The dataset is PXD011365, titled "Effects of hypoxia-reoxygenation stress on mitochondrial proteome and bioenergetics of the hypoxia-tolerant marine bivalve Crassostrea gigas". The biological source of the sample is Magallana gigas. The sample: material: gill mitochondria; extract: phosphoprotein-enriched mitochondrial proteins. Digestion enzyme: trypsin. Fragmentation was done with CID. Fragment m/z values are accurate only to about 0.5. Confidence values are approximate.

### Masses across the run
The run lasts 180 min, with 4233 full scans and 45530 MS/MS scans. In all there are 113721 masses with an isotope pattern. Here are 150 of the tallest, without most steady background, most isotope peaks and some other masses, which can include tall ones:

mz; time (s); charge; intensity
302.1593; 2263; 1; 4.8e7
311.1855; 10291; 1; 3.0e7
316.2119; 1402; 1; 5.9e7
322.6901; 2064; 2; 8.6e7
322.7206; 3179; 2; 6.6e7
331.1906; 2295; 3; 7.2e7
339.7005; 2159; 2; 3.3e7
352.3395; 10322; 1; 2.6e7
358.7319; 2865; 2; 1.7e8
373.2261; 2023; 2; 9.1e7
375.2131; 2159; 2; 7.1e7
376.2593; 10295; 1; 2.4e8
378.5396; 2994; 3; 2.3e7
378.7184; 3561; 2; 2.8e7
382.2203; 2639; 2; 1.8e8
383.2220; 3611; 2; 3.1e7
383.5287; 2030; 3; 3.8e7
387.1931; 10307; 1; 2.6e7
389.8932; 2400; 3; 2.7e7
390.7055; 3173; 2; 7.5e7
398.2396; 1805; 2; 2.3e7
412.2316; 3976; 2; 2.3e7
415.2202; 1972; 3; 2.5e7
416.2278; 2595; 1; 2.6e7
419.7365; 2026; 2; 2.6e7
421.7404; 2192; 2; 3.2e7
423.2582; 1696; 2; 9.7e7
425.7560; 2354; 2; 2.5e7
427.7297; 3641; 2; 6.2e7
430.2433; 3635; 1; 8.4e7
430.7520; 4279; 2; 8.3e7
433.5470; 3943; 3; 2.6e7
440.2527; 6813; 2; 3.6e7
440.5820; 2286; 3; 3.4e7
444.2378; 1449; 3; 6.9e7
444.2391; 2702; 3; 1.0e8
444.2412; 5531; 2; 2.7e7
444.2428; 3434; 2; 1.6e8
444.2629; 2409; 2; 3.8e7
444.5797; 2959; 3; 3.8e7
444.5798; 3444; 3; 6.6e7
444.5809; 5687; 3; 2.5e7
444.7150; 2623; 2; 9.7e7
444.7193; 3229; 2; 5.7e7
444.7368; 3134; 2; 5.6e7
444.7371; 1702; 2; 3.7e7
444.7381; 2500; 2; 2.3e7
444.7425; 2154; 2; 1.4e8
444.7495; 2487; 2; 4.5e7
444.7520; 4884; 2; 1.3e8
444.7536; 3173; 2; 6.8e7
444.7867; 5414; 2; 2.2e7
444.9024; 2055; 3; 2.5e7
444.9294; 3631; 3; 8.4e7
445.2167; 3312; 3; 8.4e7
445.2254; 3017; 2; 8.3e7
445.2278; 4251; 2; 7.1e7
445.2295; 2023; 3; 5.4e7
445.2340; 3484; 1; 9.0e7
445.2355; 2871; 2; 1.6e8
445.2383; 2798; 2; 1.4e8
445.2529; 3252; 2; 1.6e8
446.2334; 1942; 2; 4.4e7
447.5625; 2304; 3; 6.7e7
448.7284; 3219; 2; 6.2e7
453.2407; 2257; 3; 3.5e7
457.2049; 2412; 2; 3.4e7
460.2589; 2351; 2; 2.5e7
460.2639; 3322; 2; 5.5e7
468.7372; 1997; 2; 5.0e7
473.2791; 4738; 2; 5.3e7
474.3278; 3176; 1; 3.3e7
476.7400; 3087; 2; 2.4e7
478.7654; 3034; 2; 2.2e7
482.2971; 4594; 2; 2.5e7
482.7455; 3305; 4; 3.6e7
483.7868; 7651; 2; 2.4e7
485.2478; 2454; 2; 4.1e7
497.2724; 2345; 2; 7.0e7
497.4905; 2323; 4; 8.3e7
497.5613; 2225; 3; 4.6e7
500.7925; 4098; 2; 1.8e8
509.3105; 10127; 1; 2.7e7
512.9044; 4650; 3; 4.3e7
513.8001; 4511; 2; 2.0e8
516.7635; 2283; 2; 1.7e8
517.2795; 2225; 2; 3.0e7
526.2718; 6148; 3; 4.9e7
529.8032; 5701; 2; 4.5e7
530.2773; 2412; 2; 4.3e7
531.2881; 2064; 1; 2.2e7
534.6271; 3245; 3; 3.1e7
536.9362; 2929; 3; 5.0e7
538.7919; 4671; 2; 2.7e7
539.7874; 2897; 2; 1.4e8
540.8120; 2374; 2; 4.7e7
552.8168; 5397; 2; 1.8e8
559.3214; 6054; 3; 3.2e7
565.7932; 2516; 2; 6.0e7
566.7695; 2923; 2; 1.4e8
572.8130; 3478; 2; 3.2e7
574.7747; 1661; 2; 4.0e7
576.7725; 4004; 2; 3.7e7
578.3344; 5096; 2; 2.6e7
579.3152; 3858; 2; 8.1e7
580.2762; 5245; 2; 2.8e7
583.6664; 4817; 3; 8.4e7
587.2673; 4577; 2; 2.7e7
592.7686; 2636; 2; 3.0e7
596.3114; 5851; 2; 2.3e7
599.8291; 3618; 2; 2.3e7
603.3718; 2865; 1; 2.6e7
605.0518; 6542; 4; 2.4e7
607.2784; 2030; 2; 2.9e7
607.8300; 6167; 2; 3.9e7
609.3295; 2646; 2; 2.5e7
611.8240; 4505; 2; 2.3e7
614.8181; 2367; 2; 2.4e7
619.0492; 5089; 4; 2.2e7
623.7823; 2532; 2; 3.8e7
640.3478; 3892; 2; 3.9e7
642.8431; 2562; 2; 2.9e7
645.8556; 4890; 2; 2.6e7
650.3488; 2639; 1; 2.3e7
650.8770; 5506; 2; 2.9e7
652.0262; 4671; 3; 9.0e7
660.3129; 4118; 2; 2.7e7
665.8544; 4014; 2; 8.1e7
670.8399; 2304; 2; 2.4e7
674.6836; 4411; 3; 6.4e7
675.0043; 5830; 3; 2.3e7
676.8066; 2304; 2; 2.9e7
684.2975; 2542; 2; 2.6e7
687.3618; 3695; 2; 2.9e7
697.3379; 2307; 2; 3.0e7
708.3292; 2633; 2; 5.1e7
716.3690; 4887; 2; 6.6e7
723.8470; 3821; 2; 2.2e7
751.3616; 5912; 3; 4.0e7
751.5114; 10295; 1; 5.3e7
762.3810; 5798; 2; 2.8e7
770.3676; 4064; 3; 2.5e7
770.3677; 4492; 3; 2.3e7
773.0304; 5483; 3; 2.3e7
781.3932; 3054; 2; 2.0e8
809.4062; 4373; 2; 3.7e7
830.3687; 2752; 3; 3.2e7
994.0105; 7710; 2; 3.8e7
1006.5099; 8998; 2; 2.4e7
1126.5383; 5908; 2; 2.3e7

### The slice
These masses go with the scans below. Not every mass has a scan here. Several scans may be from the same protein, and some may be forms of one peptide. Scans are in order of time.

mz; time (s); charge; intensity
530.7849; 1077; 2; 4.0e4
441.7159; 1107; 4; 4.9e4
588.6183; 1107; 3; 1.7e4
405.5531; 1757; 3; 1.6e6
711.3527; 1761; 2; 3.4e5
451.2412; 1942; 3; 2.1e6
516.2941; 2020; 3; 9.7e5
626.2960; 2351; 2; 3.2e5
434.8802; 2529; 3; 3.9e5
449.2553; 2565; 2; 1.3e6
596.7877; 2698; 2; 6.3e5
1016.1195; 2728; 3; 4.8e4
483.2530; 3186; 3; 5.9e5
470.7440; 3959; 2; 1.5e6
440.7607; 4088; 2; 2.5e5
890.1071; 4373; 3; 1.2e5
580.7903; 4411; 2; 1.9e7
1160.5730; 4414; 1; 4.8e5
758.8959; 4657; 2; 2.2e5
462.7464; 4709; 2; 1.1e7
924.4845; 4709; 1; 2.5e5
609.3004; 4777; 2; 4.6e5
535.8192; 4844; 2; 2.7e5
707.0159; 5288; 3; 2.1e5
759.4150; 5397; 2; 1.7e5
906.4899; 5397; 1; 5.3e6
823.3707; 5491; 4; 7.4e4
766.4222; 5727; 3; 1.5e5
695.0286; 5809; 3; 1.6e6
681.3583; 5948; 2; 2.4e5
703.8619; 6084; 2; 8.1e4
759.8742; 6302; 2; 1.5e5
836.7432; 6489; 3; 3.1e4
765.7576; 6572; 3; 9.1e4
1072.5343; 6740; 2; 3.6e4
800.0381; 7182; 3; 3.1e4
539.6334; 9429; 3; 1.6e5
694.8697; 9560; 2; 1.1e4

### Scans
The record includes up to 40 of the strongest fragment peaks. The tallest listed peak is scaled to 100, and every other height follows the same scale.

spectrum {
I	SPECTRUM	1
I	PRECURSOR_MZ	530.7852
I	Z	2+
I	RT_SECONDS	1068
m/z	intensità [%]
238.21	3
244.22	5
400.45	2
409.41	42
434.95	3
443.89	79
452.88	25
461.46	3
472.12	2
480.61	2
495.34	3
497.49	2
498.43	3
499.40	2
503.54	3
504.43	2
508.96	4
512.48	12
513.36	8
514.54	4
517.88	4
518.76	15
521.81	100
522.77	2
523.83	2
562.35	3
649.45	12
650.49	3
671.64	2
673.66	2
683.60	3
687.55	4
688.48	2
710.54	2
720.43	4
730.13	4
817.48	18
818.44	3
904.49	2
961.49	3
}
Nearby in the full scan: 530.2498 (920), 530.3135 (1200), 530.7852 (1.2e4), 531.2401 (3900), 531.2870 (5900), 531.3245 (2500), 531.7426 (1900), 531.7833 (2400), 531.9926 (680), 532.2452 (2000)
Proposed peptide: VGSPASTSNIK (99%)
Source protein: Uncharacterized protein (A0A8W8LD80, Magallana gigas)
Ions assigned: 244.22 is b3 | 409.41 is y8++ | 443.89 is y9-H2O++ | 452.88 is y9++ | 461.46 is y4 | 521.81 is precursor-H2O++ | 562.35 is y5 | 649.45 is y6 | 650.49 is y6 isotope | 687.55 is b8 | 688.48 is b8 isotope | 720.43 is y7 | 817.48 is y8 | 818.44 is y8 isotope | 904.49 is y9 | 961.49 is y10

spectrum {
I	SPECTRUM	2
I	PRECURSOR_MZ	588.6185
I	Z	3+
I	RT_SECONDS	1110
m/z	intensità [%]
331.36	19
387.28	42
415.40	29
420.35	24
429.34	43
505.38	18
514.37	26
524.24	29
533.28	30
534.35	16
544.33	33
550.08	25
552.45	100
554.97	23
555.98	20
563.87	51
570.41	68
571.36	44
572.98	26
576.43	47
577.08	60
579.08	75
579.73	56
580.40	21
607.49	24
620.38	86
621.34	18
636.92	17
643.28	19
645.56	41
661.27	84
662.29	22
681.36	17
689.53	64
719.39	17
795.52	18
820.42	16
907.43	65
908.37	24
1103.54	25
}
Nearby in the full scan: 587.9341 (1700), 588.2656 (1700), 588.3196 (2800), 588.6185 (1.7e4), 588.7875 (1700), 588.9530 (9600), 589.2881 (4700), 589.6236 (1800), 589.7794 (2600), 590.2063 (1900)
Proposed peptide: DRDHHPVSTVSGVSDR (99%)
Source protein: Neurobeachin (CGI_10022557, K1QET6, Magallana gigas)
Ions assigned: 331.36 is b5++ | 387.28 is b3 | 429.34 is b7++ | 514.37 is b9-H2O++ | 524.24 is b4 | 533.28 is y5 | 552.45 is y11++ | 563.87 is b10-H2O++ | 572.98 is b10++ | 607.49 is b11-H2O++ | 620.38 is y6 | 621.34 is y6 isotope | 643.28 is b5-H2O | 661.27 is b5 | 662.29 is b5 isotope | 689.53 is y13++ | 719.39 is y7 | 795.52 is b15++ | 820.42 is y8 | 907.43 is y9 | 908.37 is y9 isotope | 1103.54 is y11

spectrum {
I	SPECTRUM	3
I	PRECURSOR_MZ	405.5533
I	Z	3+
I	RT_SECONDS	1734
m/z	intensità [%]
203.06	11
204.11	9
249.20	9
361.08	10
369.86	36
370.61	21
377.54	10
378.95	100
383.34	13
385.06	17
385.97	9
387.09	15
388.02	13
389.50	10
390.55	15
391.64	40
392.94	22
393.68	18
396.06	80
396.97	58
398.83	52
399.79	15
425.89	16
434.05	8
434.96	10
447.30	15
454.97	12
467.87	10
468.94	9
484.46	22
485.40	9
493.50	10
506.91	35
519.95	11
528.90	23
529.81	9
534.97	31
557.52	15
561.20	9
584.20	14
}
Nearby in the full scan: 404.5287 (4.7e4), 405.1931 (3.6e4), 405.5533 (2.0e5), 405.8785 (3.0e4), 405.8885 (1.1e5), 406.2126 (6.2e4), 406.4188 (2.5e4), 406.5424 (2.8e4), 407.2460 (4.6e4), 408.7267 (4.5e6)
Proposed peptide: unknown

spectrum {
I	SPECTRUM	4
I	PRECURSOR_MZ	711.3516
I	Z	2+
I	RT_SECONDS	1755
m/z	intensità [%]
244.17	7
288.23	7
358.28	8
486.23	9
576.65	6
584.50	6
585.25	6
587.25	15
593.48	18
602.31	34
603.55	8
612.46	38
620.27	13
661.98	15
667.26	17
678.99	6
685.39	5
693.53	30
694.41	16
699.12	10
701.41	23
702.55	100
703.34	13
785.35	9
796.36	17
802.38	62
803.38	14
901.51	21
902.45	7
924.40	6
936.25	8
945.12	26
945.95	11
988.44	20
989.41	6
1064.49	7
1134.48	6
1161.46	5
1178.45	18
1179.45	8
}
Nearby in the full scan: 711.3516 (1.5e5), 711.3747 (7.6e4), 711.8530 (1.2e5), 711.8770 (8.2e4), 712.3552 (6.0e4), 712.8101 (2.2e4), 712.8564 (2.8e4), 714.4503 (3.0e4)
Proposed peptide: AFSQSVTNTQNPK (99%)
Source protein: Phosphatidylinositol-3-phosphatase SAC1 (CGI_10020097, K1QAG7, Magallana gigas)
Ions assigned: 244.17 is y2 | 288.23 is b3-H2O | 358.28 is y3 | 486.23 is y4 | 587.25 is y5 | 593.48 is y11-H2O++ | 602.31 is y11++ | 620.27 is b6 | 701.41 is y6 | 702.55 is precursor-H2O++ | 785.35 is y7-NH3 | 802.38 is y7 | 803.38 is y7 isotope | 901.51 is y8 | 902.45 is y8 isotope | 988.44 is y9 | 989.41 is y9 isotope | 1064.49 is b10 | 1161.46 is b11-NH3 | 1178.45 is b11 | 1179.45 is b11 isotope

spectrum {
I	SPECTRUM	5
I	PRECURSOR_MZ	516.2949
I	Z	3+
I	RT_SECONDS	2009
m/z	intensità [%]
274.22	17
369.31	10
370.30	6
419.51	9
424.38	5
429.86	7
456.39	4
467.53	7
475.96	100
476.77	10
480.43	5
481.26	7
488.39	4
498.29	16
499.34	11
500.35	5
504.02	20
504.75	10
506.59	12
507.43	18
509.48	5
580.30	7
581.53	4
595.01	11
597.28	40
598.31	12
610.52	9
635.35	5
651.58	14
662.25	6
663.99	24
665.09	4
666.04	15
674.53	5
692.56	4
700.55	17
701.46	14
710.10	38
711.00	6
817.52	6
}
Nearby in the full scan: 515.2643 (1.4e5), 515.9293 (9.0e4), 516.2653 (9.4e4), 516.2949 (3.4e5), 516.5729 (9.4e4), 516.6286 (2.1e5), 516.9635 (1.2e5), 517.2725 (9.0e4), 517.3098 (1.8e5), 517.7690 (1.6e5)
Proposed peptide: KAQGPDLHQNVIVK (99%)
Source protein: Mitochondria-eating protein C-terminal domain-containing protein (CGI_10002917, K1QK25, Magallana gigas)
Ions assigned: 419.51 is y7++ | 424.38 is b8++ | 475.96 is y8++ | 488.39 is b9++ | 580.30 is b6-NH3 | 595.01 is b11++ | 597.28 is b6 | 598.31 is b6 isotope | 610.52 is y11++ | 651.58 is b12++ | 674.53 is y12++ | 700.55 is y6 | 710.10 is y13++

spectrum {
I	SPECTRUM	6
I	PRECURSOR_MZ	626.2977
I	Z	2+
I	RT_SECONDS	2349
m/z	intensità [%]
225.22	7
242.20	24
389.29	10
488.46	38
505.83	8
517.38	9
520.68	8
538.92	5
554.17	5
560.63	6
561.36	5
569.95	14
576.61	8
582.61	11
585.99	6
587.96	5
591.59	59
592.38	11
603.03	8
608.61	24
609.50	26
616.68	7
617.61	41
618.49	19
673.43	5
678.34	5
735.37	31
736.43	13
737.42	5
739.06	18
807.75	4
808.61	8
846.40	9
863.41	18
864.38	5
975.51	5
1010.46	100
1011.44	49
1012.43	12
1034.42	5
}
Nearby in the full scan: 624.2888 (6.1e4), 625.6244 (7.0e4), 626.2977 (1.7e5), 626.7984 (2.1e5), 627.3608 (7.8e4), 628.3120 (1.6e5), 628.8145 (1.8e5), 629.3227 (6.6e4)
Proposed peptide: IQFQGSEDEAK (99%)
Source protein: a variant or close relative of Mitochondria-eating protein C-terminal domain-containing protein (CGI_10002917, K1QK25, Magallana gigas)
Ions assigned: 225.22 is b2-NH3 | 242.20 is b2 | 389.29 is b3 | 505.83 is y9++ | 517.38 is b4 | 569.95 is y10++ | 617.61 is precursor-H2O++ | 678.34 is y6 | 735.37 is y7 | 736.43 is y7 isotope | 846.40 is y8-NH3 | 863.41 is y8 | 864.38 is y8 isotope | 1010.46 is y9 | 1011.44 is y9 isotope | 1034.42 is b9

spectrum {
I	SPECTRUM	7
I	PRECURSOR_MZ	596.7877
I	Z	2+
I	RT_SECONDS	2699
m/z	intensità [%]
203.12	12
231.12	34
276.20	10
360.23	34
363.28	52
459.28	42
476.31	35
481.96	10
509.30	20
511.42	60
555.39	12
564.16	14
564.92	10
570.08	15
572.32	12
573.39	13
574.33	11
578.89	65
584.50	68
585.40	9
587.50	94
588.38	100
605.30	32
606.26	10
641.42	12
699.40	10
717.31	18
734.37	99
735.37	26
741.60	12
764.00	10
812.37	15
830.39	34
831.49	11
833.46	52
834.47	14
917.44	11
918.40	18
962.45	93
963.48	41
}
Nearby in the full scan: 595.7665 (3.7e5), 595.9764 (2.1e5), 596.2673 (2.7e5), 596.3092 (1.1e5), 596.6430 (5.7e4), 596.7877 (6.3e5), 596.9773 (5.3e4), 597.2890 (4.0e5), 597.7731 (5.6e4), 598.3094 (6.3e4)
Proposed peptide: TEEVEELSTR (99%)
Source protein: Mitochondria-eating protein C-terminal domain-containing protein (CGI_10002917, K1QK25, Magallana gigas)
Ions assigned: 203.12 is a2 | 231.12 is b2 | 276.20 is y2 | 360.23 is b3 | 363.28 is y3 | 459.28 is b4 | 476.31 is y4 | 481.96 is y8++ | 587.50 is precursor-H2O++ | 605.30 is y5 | 606.26 is y5 isotope | 699.40 is b6-H2O | 717.31 is b6 | 734.37 is y6 | 735.37 is y6 isotope | 812.37 is b7-H2O | 830.39 is b7 | 831.49 is b7 isotope | 833.46 is y7 | 834.47 is y7 isotope | 917.44 is b8 | 962.45 is y8 | 963.48 is y8 isotope

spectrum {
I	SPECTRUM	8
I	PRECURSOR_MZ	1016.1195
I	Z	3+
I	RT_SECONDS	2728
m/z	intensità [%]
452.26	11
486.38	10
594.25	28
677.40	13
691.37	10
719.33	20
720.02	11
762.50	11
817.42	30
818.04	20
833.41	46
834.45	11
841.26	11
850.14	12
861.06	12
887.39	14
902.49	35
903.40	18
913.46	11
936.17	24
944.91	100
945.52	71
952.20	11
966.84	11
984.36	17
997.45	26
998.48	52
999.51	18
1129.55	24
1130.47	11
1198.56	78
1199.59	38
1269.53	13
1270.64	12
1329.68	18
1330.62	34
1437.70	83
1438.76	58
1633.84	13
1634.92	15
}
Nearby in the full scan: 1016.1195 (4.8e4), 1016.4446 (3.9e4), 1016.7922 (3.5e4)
Proposed peptide: NSGQGDQNQQTDKDTVGEEPSN[Deamidated]ETPIEK (25%) / NSGQGDQN[Deamidated]QQTDKDTVGEEPSNETPIEK (10%) / other (65%)
The peaks do not settle the modification site.
Source protein: Mitochondria-eating protein C-terminal domain-containing protein (CGI_10002917, K1QK25, Magallana gigas), if the peptide is right
Ions assigned, taking the likeliest candidate: 486.38 is y4 | 850.14 is b16-H2O++ | 887.39 is b17++ or y16++ | 936.17 is y17-H2O++ | 944.91 is y17++ | 952.20 is b18++ | 997.45 is y9-H2O | 998.48 is y9-NH3 | 999.51 is y9-NH3 isotope | 1329.68 is b25++ | 1330.62 is y12

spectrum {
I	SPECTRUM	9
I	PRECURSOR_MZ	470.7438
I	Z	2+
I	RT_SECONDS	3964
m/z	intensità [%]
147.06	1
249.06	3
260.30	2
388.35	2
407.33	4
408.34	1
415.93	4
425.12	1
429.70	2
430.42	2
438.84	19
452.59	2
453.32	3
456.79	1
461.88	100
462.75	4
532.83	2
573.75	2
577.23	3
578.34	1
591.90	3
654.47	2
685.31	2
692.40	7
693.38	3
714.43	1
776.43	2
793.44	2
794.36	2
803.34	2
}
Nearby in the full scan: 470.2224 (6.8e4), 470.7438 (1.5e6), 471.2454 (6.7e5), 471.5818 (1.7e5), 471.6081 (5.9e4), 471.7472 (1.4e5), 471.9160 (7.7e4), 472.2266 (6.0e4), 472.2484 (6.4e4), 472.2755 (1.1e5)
Proposed peptide: M[Oxidation]TDGLFLK (99%)
Source protein: Isocitrate dehydrogenase [NAD] subunit, mitochondrial (A0A8W8HLL3, Magallana gigas)
Ions assigned: 147.06 is y1 | 249.06 is b2 | 388.35 is y7-H2O++ | 407.33 is y3 | 408.34 is y3 isotope | 461.88 is precursor-H2O++ | 577.23 is y5 | 578.34 is y5 isotope | 692.40 is y6 | 693.38 is y6 isotope | 794.36 is b7

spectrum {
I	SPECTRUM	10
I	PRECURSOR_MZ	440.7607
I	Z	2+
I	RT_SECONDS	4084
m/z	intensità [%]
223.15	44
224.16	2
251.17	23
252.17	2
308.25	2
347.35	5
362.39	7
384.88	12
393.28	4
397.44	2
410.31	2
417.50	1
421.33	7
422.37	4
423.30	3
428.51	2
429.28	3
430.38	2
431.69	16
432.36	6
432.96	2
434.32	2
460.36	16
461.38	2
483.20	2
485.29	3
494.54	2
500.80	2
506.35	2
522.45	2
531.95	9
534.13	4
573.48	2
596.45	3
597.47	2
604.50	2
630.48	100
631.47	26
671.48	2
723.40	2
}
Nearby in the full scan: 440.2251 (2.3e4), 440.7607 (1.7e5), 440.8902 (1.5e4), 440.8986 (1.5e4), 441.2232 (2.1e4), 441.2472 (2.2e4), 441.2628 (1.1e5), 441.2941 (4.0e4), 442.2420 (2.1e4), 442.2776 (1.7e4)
Proposed peptide: SYGIISIK (99%)
Source protein: SH3 domain-containing protein (A0A8W8IW86, Magallana gigas)
Ions assigned: 223.15 is a2 | 251.17 is b2 | 308.25 is b3 | 347.35 is y3 | 393.28 is a4 | 397.44 is y7++ | 421.33 is b4 | 431.69 is precursor-H2O++ | 460.36 is y4 | 461.38 is y4 isotope | 573.48 is y5 | 630.48 is y6 | 631.47 is y6 isotope

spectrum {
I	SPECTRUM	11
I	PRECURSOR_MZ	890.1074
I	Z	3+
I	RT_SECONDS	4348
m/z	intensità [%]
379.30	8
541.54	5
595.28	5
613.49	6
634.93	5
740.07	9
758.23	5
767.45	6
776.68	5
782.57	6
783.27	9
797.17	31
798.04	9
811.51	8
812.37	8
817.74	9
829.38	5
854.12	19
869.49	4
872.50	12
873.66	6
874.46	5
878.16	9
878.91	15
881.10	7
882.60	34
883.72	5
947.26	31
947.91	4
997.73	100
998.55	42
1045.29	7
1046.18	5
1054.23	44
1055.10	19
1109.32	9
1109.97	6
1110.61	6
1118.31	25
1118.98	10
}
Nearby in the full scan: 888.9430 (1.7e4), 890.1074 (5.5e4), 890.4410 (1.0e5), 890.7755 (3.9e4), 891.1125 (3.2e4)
Proposed peptide: FASQQLTEGNPNIADLSDTHRPTR (90%)
Source protein: Mitochondria-eating protein C-terminal domain-containing protein (CGI_10002917, K1QK25, Magallana gigas)
Ions assigned: 634.93 is y11++ | 767.45 is y6 | 797.17 is y14++ | 817.74 is y22+++ | 854.12 is y15++ | 882.60 is y7 or y16++ | 947.26 is y17++ | 997.73 is y18++ | 1054.23 is y19++ | 1109.32 is y20-H2O++ | 1118.31 is y20++

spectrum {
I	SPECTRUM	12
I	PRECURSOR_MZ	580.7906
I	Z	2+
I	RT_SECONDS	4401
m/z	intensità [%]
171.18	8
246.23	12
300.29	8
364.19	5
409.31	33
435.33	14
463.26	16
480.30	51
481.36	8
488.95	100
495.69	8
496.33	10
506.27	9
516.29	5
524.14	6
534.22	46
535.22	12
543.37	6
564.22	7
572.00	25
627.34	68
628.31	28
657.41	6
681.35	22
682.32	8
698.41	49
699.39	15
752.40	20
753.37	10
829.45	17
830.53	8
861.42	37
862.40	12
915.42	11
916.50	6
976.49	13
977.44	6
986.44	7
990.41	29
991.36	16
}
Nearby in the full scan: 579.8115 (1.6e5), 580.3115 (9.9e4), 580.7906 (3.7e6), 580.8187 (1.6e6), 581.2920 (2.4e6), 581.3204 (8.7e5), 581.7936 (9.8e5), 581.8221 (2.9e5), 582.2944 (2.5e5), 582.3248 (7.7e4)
Proposed peptide: VAEYAFAYAR (99%)
Source protein: Isocitrate dehydrogenase [NAD] subunit, mitochondrial (A0A8W8HLL3, Magallana gigas)
Ions assigned: 171.18 is b2 | 246.23 is y2 | 300.29 is b3 | 409.31 is y3 | 435.33 is a4 | 463.26 is b4 | 480.30 is y4 | 481.36 is y4 isotope | 495.69 is y8++ | 506.27 is a5 | 516.29 is b5-H2O | 534.22 is b5 | 535.22 is b5 isotope | 572.00 is precursor-H2O++ | 627.34 is y5 | 628.31 is y5 isotope | 681.35 is b6 | 682.32 is b6 isotope | 698.41 is y6 | 699.39 is y6 isotope | 752.40 is b7 | 753.37 is b7 isotope | 861.42 is y7 | 862.40 is y7 isotope | 915.42 is b8 | 916.50 is b8 isotope | 986.44 is b9 | 990.41 is y8 | 991.36 is y8 isotope

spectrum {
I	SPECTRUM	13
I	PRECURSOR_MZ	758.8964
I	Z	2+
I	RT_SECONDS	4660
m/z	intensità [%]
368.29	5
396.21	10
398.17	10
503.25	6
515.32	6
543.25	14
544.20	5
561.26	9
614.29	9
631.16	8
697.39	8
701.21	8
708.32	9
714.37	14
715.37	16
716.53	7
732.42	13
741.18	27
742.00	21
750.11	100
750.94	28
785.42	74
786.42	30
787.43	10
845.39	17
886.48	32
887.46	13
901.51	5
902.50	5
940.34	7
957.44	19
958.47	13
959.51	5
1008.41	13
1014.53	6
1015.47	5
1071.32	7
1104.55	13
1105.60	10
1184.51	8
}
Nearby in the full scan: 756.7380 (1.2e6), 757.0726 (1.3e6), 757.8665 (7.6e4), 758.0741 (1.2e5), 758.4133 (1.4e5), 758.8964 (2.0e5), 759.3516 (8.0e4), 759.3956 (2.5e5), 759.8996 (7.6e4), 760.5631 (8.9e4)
Proposed peptide: QGGGLFATPGQLNTR (90%)
Source protein: Transmembrane and coiled-coil domains protein 1 (CGI_10004767, K1QMU9, Magallana gigas)
Ions assigned: 396.21 is b5-NH3 | 503.25 is y4 | 543.25 is b6-NH3 | 544.20 is b6-NH3 isotope | 614.29 is b7-NH3 or y5-NH3 | 714.37 is b8-H2O | 715.37 is b8-NH3 | 716.53 is b8-NH3 isotope | 732.42 is b8 | 750.11 is precursor-H2O++ | 785.42 is y7 | 786.42 is y7 isotope | 886.48 is y8 | 887.46 is y8 isotope | 957.44 is y9 | 958.47 is y9 isotope | 1014.53 is b11 | 1104.55 is y10 | 1105.60 is y10 isotope

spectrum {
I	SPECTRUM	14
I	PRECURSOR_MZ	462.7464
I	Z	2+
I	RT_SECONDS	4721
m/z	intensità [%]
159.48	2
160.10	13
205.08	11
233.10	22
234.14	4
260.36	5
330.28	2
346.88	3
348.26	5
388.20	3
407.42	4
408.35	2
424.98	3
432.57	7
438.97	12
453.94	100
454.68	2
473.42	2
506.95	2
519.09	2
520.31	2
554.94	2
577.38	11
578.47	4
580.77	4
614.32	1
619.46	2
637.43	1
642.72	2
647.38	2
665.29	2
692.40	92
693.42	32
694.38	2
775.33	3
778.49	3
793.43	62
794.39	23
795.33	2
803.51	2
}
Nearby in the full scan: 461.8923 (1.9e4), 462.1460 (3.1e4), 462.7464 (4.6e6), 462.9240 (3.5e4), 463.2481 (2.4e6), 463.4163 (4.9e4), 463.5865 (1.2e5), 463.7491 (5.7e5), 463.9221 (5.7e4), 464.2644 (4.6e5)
Compared with scan 9, the neutral mass is about 15.99 Da lighter. Shared peaks include that scan's y3, y5 and y6. Shifted by that mass: scan 9's b2 to 233.10, b7 to 778.49.
Proposed peptide: MTDGLFLK (99%)
Source protein: Isocitrate dehydrogenase [NAD] subunit, mitochondrial (A0A8W8HLL3, Magallana gigas)
Ions assigned: 205.08 is a2 | 233.10 is b2 | 260.36 is y2 | 346.88 is y6++ | 348.26 is b3 | 407.42 is y3 | 453.94 is precursor-H2O++ | 577.38 is y5 | 578.47 is y5 isotope | 647.38 is b6-H2O | 665.29 is b6 | 692.40 is y6 | 693.42 is y6 isotope | 778.49 is b7 | 793.43 is y7 | 794.39 is y7 isotope

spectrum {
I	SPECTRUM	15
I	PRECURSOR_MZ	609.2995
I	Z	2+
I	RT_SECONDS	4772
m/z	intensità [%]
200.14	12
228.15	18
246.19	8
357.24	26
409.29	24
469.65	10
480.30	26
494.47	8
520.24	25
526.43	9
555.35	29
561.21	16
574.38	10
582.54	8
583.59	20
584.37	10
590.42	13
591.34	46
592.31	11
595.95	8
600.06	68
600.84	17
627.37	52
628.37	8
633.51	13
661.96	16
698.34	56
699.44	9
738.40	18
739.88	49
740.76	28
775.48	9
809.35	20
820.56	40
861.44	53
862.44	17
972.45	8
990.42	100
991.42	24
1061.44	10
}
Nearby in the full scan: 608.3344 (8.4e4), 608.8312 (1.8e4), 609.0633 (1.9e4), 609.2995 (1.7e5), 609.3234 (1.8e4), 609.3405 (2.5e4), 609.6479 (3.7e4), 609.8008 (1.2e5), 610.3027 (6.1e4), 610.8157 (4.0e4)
Compared with scan 12, this peptide measures about 57.02 Da heavier. Shared peaks include scan 12's y2, y3, y4, y5, y6, y7 and y8. Shifted by that mass: scan 12's b2 to 228.15, b3 to 357.24, b4 to 520.24, b5 to 591.34, b6 to 738.40.
Proposed peptide: [Carbamidomethyl]-VAEYAFAYAR (85%) / other (15%)
Source protein: Isocitrate dehydrogenase [NAD] subunit, mitochondrial (A0A8W8HLL3, Magallana gigas)
Ions assigned: 200.14 is a2 | 228.15 is b2 | 246.19 is y2 | 357.24 is b3 | 409.29 is y3 | 480.30 is y4 | 520.24 is b4 | 591.34 is b5 | 592.31 is b5 isotope | 600.06 is precursor-H2O++ | 627.37 is y5 | 628.37 is y5 isotope | 698.34 is y6 | 699.44 is y6 isotope | 738.40 is b6 | 809.35 is b7 | 861.44 is y7 | 862.44 is y7 isotope | 990.42 is y8 | 991.42 is y8 isotope | 1061.44 is y9

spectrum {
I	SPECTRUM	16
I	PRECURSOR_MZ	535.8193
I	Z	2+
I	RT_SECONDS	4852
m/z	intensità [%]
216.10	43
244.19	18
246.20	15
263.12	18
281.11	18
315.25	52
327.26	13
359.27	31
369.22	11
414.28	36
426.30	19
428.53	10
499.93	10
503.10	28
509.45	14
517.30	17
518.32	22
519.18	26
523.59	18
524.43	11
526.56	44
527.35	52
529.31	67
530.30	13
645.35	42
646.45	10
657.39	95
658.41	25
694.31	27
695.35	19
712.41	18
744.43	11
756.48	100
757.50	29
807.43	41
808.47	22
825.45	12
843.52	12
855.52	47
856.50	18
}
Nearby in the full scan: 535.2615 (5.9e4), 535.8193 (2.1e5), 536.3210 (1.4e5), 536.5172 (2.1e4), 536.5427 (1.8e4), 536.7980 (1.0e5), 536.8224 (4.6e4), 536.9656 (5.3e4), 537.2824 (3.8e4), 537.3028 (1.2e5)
Proposed peptide: TNVVQGLLAR (99%)
Source protein: Phosphatidylinositol-3-phosphatase SAC1 (CGI_10020097, K1QAG7, Magallana gigas)
Ions assigned: 216.10 is b2 | 246.20 is y2 | 315.25 is b3 | 359.27 is y3 | 414.28 is b4 | 428.53 is y8++ | 526.56 is precursor-H2O++ | 529.31 is y5 | 530.30 is y5 isotope | 657.39 is y6 | 658.41 is y6 isotope | 694.31 is b7-H2O | 712.41 is b7 | 756.48 is y7 | 757.50 is y7 isotope | 807.43 is b8-H2O | 825.45 is b8 | 855.52 is y8 | 856.50 is y8 isotope

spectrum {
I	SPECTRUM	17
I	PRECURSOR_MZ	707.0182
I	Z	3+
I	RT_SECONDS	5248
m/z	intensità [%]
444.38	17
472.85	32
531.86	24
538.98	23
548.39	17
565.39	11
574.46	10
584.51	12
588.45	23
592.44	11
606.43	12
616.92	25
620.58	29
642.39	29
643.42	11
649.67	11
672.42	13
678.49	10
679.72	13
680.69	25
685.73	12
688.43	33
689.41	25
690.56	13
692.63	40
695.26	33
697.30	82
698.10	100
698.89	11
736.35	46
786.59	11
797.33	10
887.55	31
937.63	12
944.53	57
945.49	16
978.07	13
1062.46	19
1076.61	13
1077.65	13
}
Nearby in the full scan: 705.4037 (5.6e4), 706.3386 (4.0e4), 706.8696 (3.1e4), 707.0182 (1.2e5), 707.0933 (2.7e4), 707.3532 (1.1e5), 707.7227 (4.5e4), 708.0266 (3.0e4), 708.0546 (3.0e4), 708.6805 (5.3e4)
Proposed peptide: QM[Oxidation]VTM[Oxidation]IPGDGIGPEISQSVK (90%)
Source protein: Isocitrate dehydrogenase [NAD] subunit, mitochondrial (A0A8W8HLL3, Magallana gigas)
Ions assigned: 472.85 is y9++ | 531.86 is b10++ | 548.39 is y5 | 588.45 is b11++ | 616.92 is b12++ | 692.63 is y14++ | 736.35 is b6 | 786.59 is b15++ | 887.55 is y8 | 937.63 is b18++ | 944.53 is y9 | 945.49 is y9 isotope | 978.07 is b19-H2O++ | 1062.46 is b10

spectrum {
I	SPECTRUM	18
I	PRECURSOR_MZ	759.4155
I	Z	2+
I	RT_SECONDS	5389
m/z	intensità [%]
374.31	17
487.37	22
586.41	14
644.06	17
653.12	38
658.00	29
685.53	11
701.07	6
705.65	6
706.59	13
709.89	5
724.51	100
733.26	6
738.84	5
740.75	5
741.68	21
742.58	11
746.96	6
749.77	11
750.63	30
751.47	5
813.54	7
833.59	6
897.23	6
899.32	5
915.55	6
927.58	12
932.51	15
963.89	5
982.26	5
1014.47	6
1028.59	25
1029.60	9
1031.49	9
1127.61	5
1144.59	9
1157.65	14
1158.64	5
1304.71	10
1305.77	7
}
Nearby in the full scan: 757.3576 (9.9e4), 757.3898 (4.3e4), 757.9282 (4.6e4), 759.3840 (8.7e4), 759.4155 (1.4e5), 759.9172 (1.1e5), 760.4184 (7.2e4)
Proposed peptide: VNFETNQVVLGGIK (90%)
Source protein: glutamine--fructose-6-phosphate transaminase (isomerizing) (CGI_10020409, K1QYG7, Magallana gigas)
Ions assigned: 374.31 is y4 | 487.37 is y5 | 586.41 is y6 | 644.06 is y12-H2O++ | 653.12 is y12++ | 685.53 is y7 | 701.07 is y13-H2O++ | 709.89 is y13++ | 750.63 is precursor-H2O++ | 813.54 is y8 | 833.59 is b7 | 915.55 is b8-NH3 | 927.58 is y9 | 932.51 is b8 | 1014.47 is b9-NH3 | 1028.59 is y10 | 1029.60 is y10 isotope | 1031.49 is b9 | 1127.61 is b10-NH3 | 1144.59 is b10 | 1157.65 is y11 | 1158.64 is y11 isotope | 1304.71 is y12 | 1305.77 is y12 isotope

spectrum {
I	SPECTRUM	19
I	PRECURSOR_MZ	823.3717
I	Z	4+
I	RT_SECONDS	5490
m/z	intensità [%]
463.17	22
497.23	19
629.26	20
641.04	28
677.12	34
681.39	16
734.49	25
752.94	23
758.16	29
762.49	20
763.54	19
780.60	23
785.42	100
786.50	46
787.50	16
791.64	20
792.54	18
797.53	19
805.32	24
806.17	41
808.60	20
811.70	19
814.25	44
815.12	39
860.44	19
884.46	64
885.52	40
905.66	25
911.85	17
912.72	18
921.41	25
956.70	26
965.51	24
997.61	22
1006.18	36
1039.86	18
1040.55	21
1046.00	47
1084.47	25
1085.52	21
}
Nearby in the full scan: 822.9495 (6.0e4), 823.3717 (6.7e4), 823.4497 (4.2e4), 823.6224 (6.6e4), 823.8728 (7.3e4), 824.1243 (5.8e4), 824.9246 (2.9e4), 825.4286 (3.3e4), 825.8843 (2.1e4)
Proposed peptide: unidentified

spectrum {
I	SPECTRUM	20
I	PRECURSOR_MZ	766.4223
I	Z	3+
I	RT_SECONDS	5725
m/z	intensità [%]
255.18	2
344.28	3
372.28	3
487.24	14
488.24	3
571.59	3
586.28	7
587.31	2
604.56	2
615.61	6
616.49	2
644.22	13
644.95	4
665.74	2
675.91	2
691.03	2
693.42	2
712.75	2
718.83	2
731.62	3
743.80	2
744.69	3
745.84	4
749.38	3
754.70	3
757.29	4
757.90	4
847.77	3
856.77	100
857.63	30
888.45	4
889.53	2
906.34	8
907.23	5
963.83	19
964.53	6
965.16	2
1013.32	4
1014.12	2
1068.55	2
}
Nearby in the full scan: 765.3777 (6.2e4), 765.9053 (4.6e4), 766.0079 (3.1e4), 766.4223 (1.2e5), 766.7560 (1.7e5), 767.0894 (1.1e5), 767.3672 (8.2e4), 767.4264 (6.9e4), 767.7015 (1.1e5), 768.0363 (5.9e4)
Proposed peptide: [Acetyl]-TEVDVPQTRPPEPLSIHIVK (90%)
Source protein: Cilia- and flagella-associated protein 70 (A0A8W8HWU7, Magallana gigas)
Ions assigned: 255.18 is b2-H2O | 344.28 is a3 | 372.28 is b3 | 487.24 is b4 | 488.24 is b4 isotope | 586.28 is b5 | 587.31 is b5 isotope | 615.61 is y11++ | 693.42 is y12++ | 856.77 is y15++ | 963.83 is y17++ | 1013.32 is y18++ | 1068.55 is b9

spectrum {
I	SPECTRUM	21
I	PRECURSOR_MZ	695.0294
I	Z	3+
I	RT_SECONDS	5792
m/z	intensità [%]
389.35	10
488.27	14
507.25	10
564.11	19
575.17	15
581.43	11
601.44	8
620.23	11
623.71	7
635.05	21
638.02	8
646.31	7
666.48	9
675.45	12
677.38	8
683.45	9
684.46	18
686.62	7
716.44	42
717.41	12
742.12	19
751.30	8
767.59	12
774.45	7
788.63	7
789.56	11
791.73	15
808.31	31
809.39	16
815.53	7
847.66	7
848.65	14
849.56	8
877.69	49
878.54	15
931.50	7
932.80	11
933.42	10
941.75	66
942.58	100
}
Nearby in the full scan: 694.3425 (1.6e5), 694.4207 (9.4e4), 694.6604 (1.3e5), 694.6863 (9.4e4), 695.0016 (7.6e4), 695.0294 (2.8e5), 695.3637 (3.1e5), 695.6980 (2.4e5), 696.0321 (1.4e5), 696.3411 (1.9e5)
Proposed peptide: SIEGYKTPYNDVDLVTIR (99%)
Source protein: Isocitrate dehydrogenase [NAD] subunit, mitochondrial (A0A8W8HLL3, Magallana gigas)
Ions assigned: 389.35 is y3 | 488.27 is y4 | 601.44 is y5 | 635.05 is b11++ | 675.45 is b12-H2O++ | 684.46 is b12++ | 716.44 is y6 | 717.41 is y6 isotope | 742.12 is b13++ | 767.59 is y13++ | 789.56 is b14-H2O++ | 815.53 is y7 | 877.69 is y15++ | 941.75 is y16++

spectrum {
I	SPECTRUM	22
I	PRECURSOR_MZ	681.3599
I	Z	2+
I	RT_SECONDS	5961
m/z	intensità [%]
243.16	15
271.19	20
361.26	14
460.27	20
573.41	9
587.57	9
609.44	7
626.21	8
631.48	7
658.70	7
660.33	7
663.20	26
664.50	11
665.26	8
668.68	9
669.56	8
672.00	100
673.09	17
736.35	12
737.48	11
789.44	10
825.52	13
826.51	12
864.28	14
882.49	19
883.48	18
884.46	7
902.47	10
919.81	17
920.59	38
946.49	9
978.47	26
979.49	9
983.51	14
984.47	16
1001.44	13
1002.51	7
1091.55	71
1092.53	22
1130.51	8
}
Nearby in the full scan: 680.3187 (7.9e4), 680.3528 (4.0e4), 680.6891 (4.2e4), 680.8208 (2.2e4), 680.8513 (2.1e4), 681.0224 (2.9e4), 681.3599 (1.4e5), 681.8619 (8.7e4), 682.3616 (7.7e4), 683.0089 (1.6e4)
Proposed peptide: [Carbamidomethyl]-NVLNQYLVEGR (65%) / other (35%)
Source protein: RNA-dependent RNA polymerase (CGI_10026720, K1QZ50, Magallana gigas), if the peptide is right
Ions assigned: 243.16 is a2 | 271.19 is b2 | 361.26 is y3 | 460.27 is y4 | 573.41 is y5 | 609.44 is b5-NH3 | 626.21 is b5 | 672.00 is precursor-H2O++ | 736.35 is y6 | 789.44 is b6 | 902.47 is b7 | 978.47 is y8 | 979.49 is y8 isotope | 983.51 is b8-H2O | 984.47 is b8-NH3 | 1001.44 is b8 | 1002.51 is b8 isotope | 1091.55 is y9 | 1092.53 is y9 isotope | 1130.51 is b9

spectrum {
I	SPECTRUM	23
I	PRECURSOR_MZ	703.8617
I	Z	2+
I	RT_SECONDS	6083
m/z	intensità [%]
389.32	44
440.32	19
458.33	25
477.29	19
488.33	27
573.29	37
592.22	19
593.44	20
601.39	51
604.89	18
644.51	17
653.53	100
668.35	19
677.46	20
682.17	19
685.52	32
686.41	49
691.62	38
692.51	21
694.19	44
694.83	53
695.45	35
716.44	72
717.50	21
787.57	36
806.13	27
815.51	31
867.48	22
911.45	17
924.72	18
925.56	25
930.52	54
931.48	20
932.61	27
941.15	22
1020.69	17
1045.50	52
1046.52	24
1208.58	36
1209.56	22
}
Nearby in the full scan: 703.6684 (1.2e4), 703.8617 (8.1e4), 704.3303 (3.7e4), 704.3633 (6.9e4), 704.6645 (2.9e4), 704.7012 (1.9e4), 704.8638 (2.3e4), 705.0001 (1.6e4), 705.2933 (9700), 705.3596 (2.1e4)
Compared with scan 21, this peptide measures about 676.36 Da lighter. The peaks in common include scan 21's y3, y4, y5, y6 and y7.
Proposed peptide: TPYN[Deamidated]DVDLVTIR (99%)
Source protein: Isocitrate dehydrogenase [NAD] subunit, mitochondrial (A0A8W8HLL3, Magallana gigas)
Ions assigned: 389.32 is y3 | 477.29 is b4 | 488.33 is y4 | 592.22 is b5 | 601.39 is y5 | 604.89 is y10++ | 644.51 is y11-H2O++ | 653.53 is y11++ | 694.83 is precursor-H2O++ | 716.44 is y6 | 717.50 is y6 isotope | 815.51 is y7 | 930.52 is y8 | 931.48 is y8 isotope | 1045.50 is y9 | 1046.52 is y9 isotope | 1208.58 is y10 | 1209.56 is y10 isotope

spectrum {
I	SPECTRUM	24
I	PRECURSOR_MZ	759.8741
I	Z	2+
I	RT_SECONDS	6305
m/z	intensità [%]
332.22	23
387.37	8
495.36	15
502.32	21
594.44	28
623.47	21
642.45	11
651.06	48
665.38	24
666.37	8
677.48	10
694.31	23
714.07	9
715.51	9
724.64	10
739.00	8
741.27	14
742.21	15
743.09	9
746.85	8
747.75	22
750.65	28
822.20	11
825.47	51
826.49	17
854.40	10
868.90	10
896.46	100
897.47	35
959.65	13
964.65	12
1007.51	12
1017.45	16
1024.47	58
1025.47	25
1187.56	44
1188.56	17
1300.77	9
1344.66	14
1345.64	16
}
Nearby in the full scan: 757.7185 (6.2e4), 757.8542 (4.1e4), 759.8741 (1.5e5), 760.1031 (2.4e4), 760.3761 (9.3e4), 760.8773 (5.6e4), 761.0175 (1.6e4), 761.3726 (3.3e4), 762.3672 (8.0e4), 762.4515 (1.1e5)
Proposed peptide: AFLYQAC[Carbamidomethyl]YDLVR (99%)
Source protein: Kinesin-like protein (A0A8W8MIT6, Magallana gigas)
Ions assigned: 332.22 is b3 | 387.37 is y3 | 495.36 is b4 | 502.32 is y4 | 594.44 is y9++ | 623.47 is b5 | 651.06 is y10++ | 665.38 is y5 | 666.37 is y5 isotope | 694.31 is b6 | 715.51 is y11-H2O++ | 724.64 is y11++ | 825.47 is y6 | 826.49 is y6 isotope | 854.40 is b7 | 896.46 is y7 | 897.47 is y7 isotope | 1007.51 is y8-NH3 | 1017.45 is b8 | 1024.47 is y8 | 1025.47 is y8 isotope | 1187.56 is y9 | 1188.56 is y9 isotope | 1300.77 is y10 | 1344.66 is b11

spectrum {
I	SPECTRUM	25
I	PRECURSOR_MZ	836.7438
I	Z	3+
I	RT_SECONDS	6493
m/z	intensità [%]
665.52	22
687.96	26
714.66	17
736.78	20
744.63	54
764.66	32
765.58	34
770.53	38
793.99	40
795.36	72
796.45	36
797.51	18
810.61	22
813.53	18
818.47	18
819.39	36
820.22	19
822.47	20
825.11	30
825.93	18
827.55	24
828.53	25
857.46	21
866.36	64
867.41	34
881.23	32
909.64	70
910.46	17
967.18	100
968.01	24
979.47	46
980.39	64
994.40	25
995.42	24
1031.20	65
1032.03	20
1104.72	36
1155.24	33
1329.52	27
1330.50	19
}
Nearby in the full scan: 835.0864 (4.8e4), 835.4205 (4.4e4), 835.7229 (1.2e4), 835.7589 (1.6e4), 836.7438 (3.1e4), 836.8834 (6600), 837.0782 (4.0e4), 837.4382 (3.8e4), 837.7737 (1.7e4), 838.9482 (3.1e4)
Proposed peptide: IGHNSEDLITVN[Deamidated]GYQAPNFYVR (55%) / IGHNSEDLITVNGYQAPN[Deamidated]FYVR (10%) / other (35%)
The peaks do not settle the modification site.
Source protein: Neurexin-4 (CGI_10021955, K1Q109, Magallana gigas), if the peptide is right
Ions assigned, taking the likeliest candidate: 665.52 is y11++ | 714.66 is y12++ | 765.58 is y13++ | 795.36 is y6 | 796.45 is y6 isotope | 857.46 is b16++ | 866.36 is y7 or b8 | 979.47 is b9 | 994.40 is y8 | 1329.52 is y11 | 1330.50 is y11 isotope

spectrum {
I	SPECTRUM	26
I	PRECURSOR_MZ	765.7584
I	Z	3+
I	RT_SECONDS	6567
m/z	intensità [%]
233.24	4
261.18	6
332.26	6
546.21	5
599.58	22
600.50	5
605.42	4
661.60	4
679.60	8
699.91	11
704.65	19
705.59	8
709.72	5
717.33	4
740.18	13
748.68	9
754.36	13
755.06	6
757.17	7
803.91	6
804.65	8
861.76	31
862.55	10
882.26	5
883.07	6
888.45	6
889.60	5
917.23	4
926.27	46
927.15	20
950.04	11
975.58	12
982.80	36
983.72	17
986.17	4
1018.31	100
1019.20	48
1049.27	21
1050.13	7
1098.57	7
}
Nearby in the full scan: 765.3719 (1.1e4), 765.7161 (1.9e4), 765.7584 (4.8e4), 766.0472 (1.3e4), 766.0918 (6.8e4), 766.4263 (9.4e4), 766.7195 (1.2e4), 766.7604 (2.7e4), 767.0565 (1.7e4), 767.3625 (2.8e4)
Proposed peptide: FLALEDQAPIPKPLTDSAQLK (99%)
Source protein: Cilia- and flagella-associated protein 70 (A0A8W8HWU7, Magallana gigas)
Ions assigned: 233.24 is a2 | 261.18 is b2 | 332.26 is b3 | 599.58 is y11++ | 704.65 is y13++ | 740.18 is y14++ | 803.91 is y15++ | 861.76 is y16++ | 888.45 is b8 | 917.23 is y17-H2O++ | 926.27 is y17++ | 982.80 is y18++ | 1018.31 is y19++ | 1098.57 is b10

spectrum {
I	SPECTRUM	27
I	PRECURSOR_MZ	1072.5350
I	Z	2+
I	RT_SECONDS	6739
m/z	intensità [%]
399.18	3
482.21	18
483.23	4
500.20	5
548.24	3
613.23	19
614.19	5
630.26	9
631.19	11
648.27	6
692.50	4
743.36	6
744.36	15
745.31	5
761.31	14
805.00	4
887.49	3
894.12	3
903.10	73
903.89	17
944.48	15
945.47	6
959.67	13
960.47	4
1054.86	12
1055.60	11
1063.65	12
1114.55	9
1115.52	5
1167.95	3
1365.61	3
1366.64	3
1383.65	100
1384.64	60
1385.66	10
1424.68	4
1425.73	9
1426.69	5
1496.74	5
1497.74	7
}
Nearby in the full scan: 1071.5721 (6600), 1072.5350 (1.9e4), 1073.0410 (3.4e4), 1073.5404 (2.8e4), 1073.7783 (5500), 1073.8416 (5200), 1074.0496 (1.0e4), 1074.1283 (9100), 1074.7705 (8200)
Proposed peptide: [Carbamidomethyl]-QMVTMIPGDGIGPEISQSVK (30%) / other (70%)
Source protein: Isocitrate dehydrogenase [NAD] subunit, mitochondrial (A0A8W8HLL3, Magallana gigas), if the peptide is right
Ions assigned: 399.18 is b3-NH3 | 500.20 is b4-NH3 | 548.24 is y5 | 630.26 is b5-H2O | 631.19 is b5-NH3 | 648.27 is b5 | 692.50 is y14++ | 743.36 is b6-H2O | 744.36 is b6-NH3 | 745.31 is b6-NH3 isotope | 761.31 is b6 | 944.48 is y9 | 945.47 is y9 isotope | 1063.65 is precursor-H2O++ | 1114.55 is y11 | 1115.52 is y11 isotope | 1365.61 is y14-H2O | 1383.65 is y14 | 1384.64 is y14 isotope | 1496.74 is y15

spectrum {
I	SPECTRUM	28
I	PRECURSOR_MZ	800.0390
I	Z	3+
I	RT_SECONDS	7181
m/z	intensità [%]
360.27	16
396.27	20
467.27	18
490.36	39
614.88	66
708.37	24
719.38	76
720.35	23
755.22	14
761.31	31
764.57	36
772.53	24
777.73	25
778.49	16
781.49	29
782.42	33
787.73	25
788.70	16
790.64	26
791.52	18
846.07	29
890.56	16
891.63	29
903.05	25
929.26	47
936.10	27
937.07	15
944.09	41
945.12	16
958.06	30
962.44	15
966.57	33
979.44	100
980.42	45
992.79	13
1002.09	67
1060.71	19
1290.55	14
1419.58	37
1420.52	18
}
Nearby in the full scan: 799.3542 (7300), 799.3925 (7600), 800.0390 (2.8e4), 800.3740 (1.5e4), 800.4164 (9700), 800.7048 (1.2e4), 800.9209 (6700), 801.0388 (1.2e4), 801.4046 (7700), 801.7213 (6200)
Proposed peptide: [Gln->pyro-Glu]-QNGLAQLVHDC[Carbamidomethyl]AEPYPFYHR (90%)
Source protein: Transmembrane protein 106B (A0A8W8MBJ3, Magallana gigas)
Ions assigned: 360.27 is y5++ | 396.27 is b4 | 467.27 is b5 | 490.36 is y7++ | 708.37 is b7 | 719.38 is y5 | 720.35 is y5 isotope | 846.07 is y13++ | 962.44 is b17++ or y7-NH3 | 966.57 is y15++ | 979.44 is y7 | 980.42 is y7 isotope | 1002.09 is y16++ | 1290.55 is b12 | 1419.58 is b13 | 1420.52 is b13 isotope

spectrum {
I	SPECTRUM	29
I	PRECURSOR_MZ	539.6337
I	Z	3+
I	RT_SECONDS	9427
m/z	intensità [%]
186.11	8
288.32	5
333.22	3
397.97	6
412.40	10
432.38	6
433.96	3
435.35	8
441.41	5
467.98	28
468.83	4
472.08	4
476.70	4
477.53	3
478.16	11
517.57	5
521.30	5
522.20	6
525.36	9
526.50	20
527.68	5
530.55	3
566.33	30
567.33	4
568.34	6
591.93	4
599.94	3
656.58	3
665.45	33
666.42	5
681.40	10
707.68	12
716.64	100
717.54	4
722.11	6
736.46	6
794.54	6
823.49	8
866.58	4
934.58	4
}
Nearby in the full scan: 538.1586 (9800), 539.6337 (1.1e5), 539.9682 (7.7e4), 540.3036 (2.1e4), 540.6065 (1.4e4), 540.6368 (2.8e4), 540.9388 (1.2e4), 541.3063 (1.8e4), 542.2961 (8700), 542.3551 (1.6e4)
Proposed peptide: ANPTALLLSAVMM[Oxidation]LR (90%) / ANPTALLLSAVM[Oxidation]MLR (10%)
The peaks do not settle the modification site.
Source protein: Isocitrate dehydrogenase [NAD] subunit, mitochondrial (A0A8W8HLL3, Magallana gigas)
Ions assigned, taking the likeliest candidate: 186.11 is b2 | 288.32 is y2 | 397.97 is b8++ | 412.40 is y7++ | 432.38 is b9-H2O++ | 435.35 is y3 | 441.41 is b9++ | 467.98 is b10-H2O++ | 525.36 is y9++ | 526.50 is b11++ | 566.33 is y4 | 567.33 is y4 isotope | 568.34 is b6 | 591.93 is b12++ | 665.45 is y5 | 666.42 is y5 isotope | 681.40 is b7 | 707.68 is y13-H2O++ | 716.64 is y13++ | 722.11 is b14++ | 736.46 is y6 | 794.54 is b8 | 823.49 is y7 | 934.58 is b10-H2O

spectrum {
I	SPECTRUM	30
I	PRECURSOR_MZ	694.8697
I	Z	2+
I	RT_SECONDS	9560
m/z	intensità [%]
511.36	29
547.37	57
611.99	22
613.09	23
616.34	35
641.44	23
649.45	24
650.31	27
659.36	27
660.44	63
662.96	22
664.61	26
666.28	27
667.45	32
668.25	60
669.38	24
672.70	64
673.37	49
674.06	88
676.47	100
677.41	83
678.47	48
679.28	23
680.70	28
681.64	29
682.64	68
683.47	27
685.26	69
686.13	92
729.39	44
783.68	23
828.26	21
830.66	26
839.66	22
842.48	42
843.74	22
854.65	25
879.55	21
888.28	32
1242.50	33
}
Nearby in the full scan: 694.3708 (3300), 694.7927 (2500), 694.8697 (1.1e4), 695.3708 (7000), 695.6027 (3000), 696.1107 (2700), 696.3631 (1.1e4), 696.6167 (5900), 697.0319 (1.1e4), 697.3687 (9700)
Proposed peptide: [Gln->pyro-Glu]-QFLEDIISDVVK (90%)
Source protein: Neurobeachin (CGI_10022557, K1QET6, Magallana gigas)
Ions assigned: 547.37 is y5 | 616.34 is b5 | 660.44 is y6 | 686.13 is precursor-H2O++ | 729.39 is b6 | 842.48 is b7

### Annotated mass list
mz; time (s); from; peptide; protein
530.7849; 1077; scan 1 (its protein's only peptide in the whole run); VGSPASTSNIK; Uncharacterized protein (A0A8W8LD80) (rests on one peptide)
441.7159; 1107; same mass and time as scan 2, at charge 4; DRDHHPVSTVSGVSDR; Neurobeachin (K1QET6)
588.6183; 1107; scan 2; DRDHHPVSTVSGVSDR; Neurobeachin (K1QET6)
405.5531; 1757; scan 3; unknown; -
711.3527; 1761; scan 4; AFSQSVTNTQNPK; Phosphatidylinositol-3-phosphatase SAC1 (K1QAG7)
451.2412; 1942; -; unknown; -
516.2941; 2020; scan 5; KAQGPDLHQNVIVK; Mitochondria-eating protein C-terminal domain-containing protein (K1QK25)
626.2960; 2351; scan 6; IQFQGSEDEAK; a variant or close relative of Mitochondria-eating protein C-terminal domain-containing protein (K1QK25)
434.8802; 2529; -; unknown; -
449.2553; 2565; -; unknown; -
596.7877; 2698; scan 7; TEEVEELSTR; Mitochondria-eating protein C-terminal domain-containing protein (K1QK25)
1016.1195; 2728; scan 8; NSGQGDQNQQTDKDTVGEEPSN[Deamidated]ETPIEK (only a guess); Mitochondria-eating protein C-terminal domain-containing protein (K1QK25), if the peptide is right
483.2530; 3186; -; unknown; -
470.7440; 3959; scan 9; M[Oxidation]TDGLFLK; Isocitrate dehydrogenase [NAD] subunit, mitochondrial (A0A8W8HLL3)
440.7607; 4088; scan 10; SYGIISIK; SH3 domain-containing protein (A0A8W8IW86)
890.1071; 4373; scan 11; FASQQLTEGNPNIADLSDTHRPTR; Mitochondria-eating protein C-terminal domain-containing protein (K1QK25)
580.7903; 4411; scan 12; VAEYAFAYAR; Isocitrate dehydrogenase [NAD] subunit, mitochondrial (A0A8W8HLL3)
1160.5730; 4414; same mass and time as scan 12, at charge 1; VAEYAFAYAR; Isocitrate dehydrogenase [NAD] subunit, mitochondrial (A0A8W8HLL3)
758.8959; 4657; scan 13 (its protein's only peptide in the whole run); QGGGLFATPGQLNTR; Transmembrane and coiled-coil domains protein 1 (K1QMU9) (rests on one peptide)
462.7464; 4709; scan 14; MTDGLFLK; Isocitrate dehydrogenase [NAD] subunit, mitochondrial (A0A8W8HLL3)
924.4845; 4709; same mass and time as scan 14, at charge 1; MTDGLFLK; Isocitrate dehydrogenase [NAD] subunit, mitochondrial (A0A8W8HLL3)
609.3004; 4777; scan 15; [Carbamidomethyl]-VAEYAFAYAR; Isocitrate dehydrogenase [NAD] subunit, mitochondrial (A0A8W8HLL3)
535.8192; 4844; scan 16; TNVVQGLLAR; Phosphatidylinositol-3-phosphatase SAC1 (K1QAG7)
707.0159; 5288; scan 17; QM[Oxidation]VTM[Oxidation]IPGDGIGPEISQSVK; Isocitrate dehydrogenase [NAD] subunit, mitochondrial (A0A8W8HLL3)
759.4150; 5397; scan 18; VNFETNQVVLGGIK; glutamine--fructose-6-phosphate transaminase (isomerizing) (K1QYG7)
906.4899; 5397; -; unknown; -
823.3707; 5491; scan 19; unknown; -
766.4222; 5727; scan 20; [Acetyl]-TEVDVPQTRPPEPLSIHIVK; Cilia- and flagella-associated protein 70 (A0A8W8HWU7)
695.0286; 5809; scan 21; SIEGYKTPYNDVDLVTIR; Isocitrate dehydrogenase [NAD] subunit, mitochondrial (A0A8W8HLL3)
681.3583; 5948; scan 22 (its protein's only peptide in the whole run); [Carbamidomethyl]-NVLNQYLVEGR (uncertain); RNA-dependent RNA polymerase (K1QZ50), if the peptide is right (rests on one peptide)
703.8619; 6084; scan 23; TPYN[Deamidated]DVDLVTIR; Isocitrate dehydrogenase [NAD] subunit, mitochondrial (A0A8W8HLL3)
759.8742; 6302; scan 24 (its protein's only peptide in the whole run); AFLYQAC[Carbamidomethyl]YDLVR; Kinesin-like protein (A0A8W8MIT6) (rests on one peptide)
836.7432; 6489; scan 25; IGHNSEDLITVN[Deamidated]GYQAPNFYVR (uncertain); Neurexin-4 (K1Q109), if the peptide is right
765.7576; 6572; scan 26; FLALEDQAPIPKPLTDSAQLK; Cilia- and flagella-associated protein 70 (A0A8W8HWU7)
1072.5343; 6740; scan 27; [Carbamidomethyl]-QMVTMIPGDGIGPEISQSVK (only a guess); Isocitrate dehydrogenase [NAD] subunit, mitochondrial (A0A8W8HLL3), if the peptide is right
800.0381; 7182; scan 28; [Gln->pyro-Glu]-QNGLAQLVHDC[Carbamidomethyl]AEPYPFYHR; Transmembrane protein 106B (A0A8W8MBJ3)
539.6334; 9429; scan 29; ANPTALLLSAVMM[Oxidation]LR (site uncertain); Isocitrate dehydrogenase [NAD] subunit, mitochondrial (A0A8W8HLL3)
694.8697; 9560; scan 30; [Gln->pyro-Glu]-QFLEDIISDVVK; Neurobeachin (K1QET6)

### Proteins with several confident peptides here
- Scans 2 and 30: 2 peptides of Neurobeachin (CGI_10022557, K1QET6, Magallana gigas). These scans cover residues 964-979 and 1032-1043 of its 2165 residues.
- Scans 4 and 16: 2 peptides of Phosphatidylinositol-3-phosphatase SAC1 (CGI_10020097, K1QAG7, Magallana gigas). These scans cover residues 318-330 and 394-403 of its 600 residues.
- Scans 5, 6, 7 and 11: 4 peptides of Mitochondria-eating protein C-terminal domain-containing protein (CGI_10002917, K1QK25, Magallana gigas) or of its close relatives. Scan 8 may belong here too.
- Scans 9, 12, 14, 15, 17, 21, 23 and 29: 6 peptides of Isocitrate dehydrogenase [NAD] subunit, mitochondrial (A0A8W8HLL3, Magallana gigas). These scans cover residues 33-52, 130-147, 180-189, 207-214 and 302-316 of its 366 residues. Scan 27 may belong here too.
- Scans 20 and 26: 2 peptides of Cilia- and flagella-associated protein 70 (A0A8W8HWU7, Magallana gigas). These scans cover residues 20-39 and 633-653 of its 1150 residues.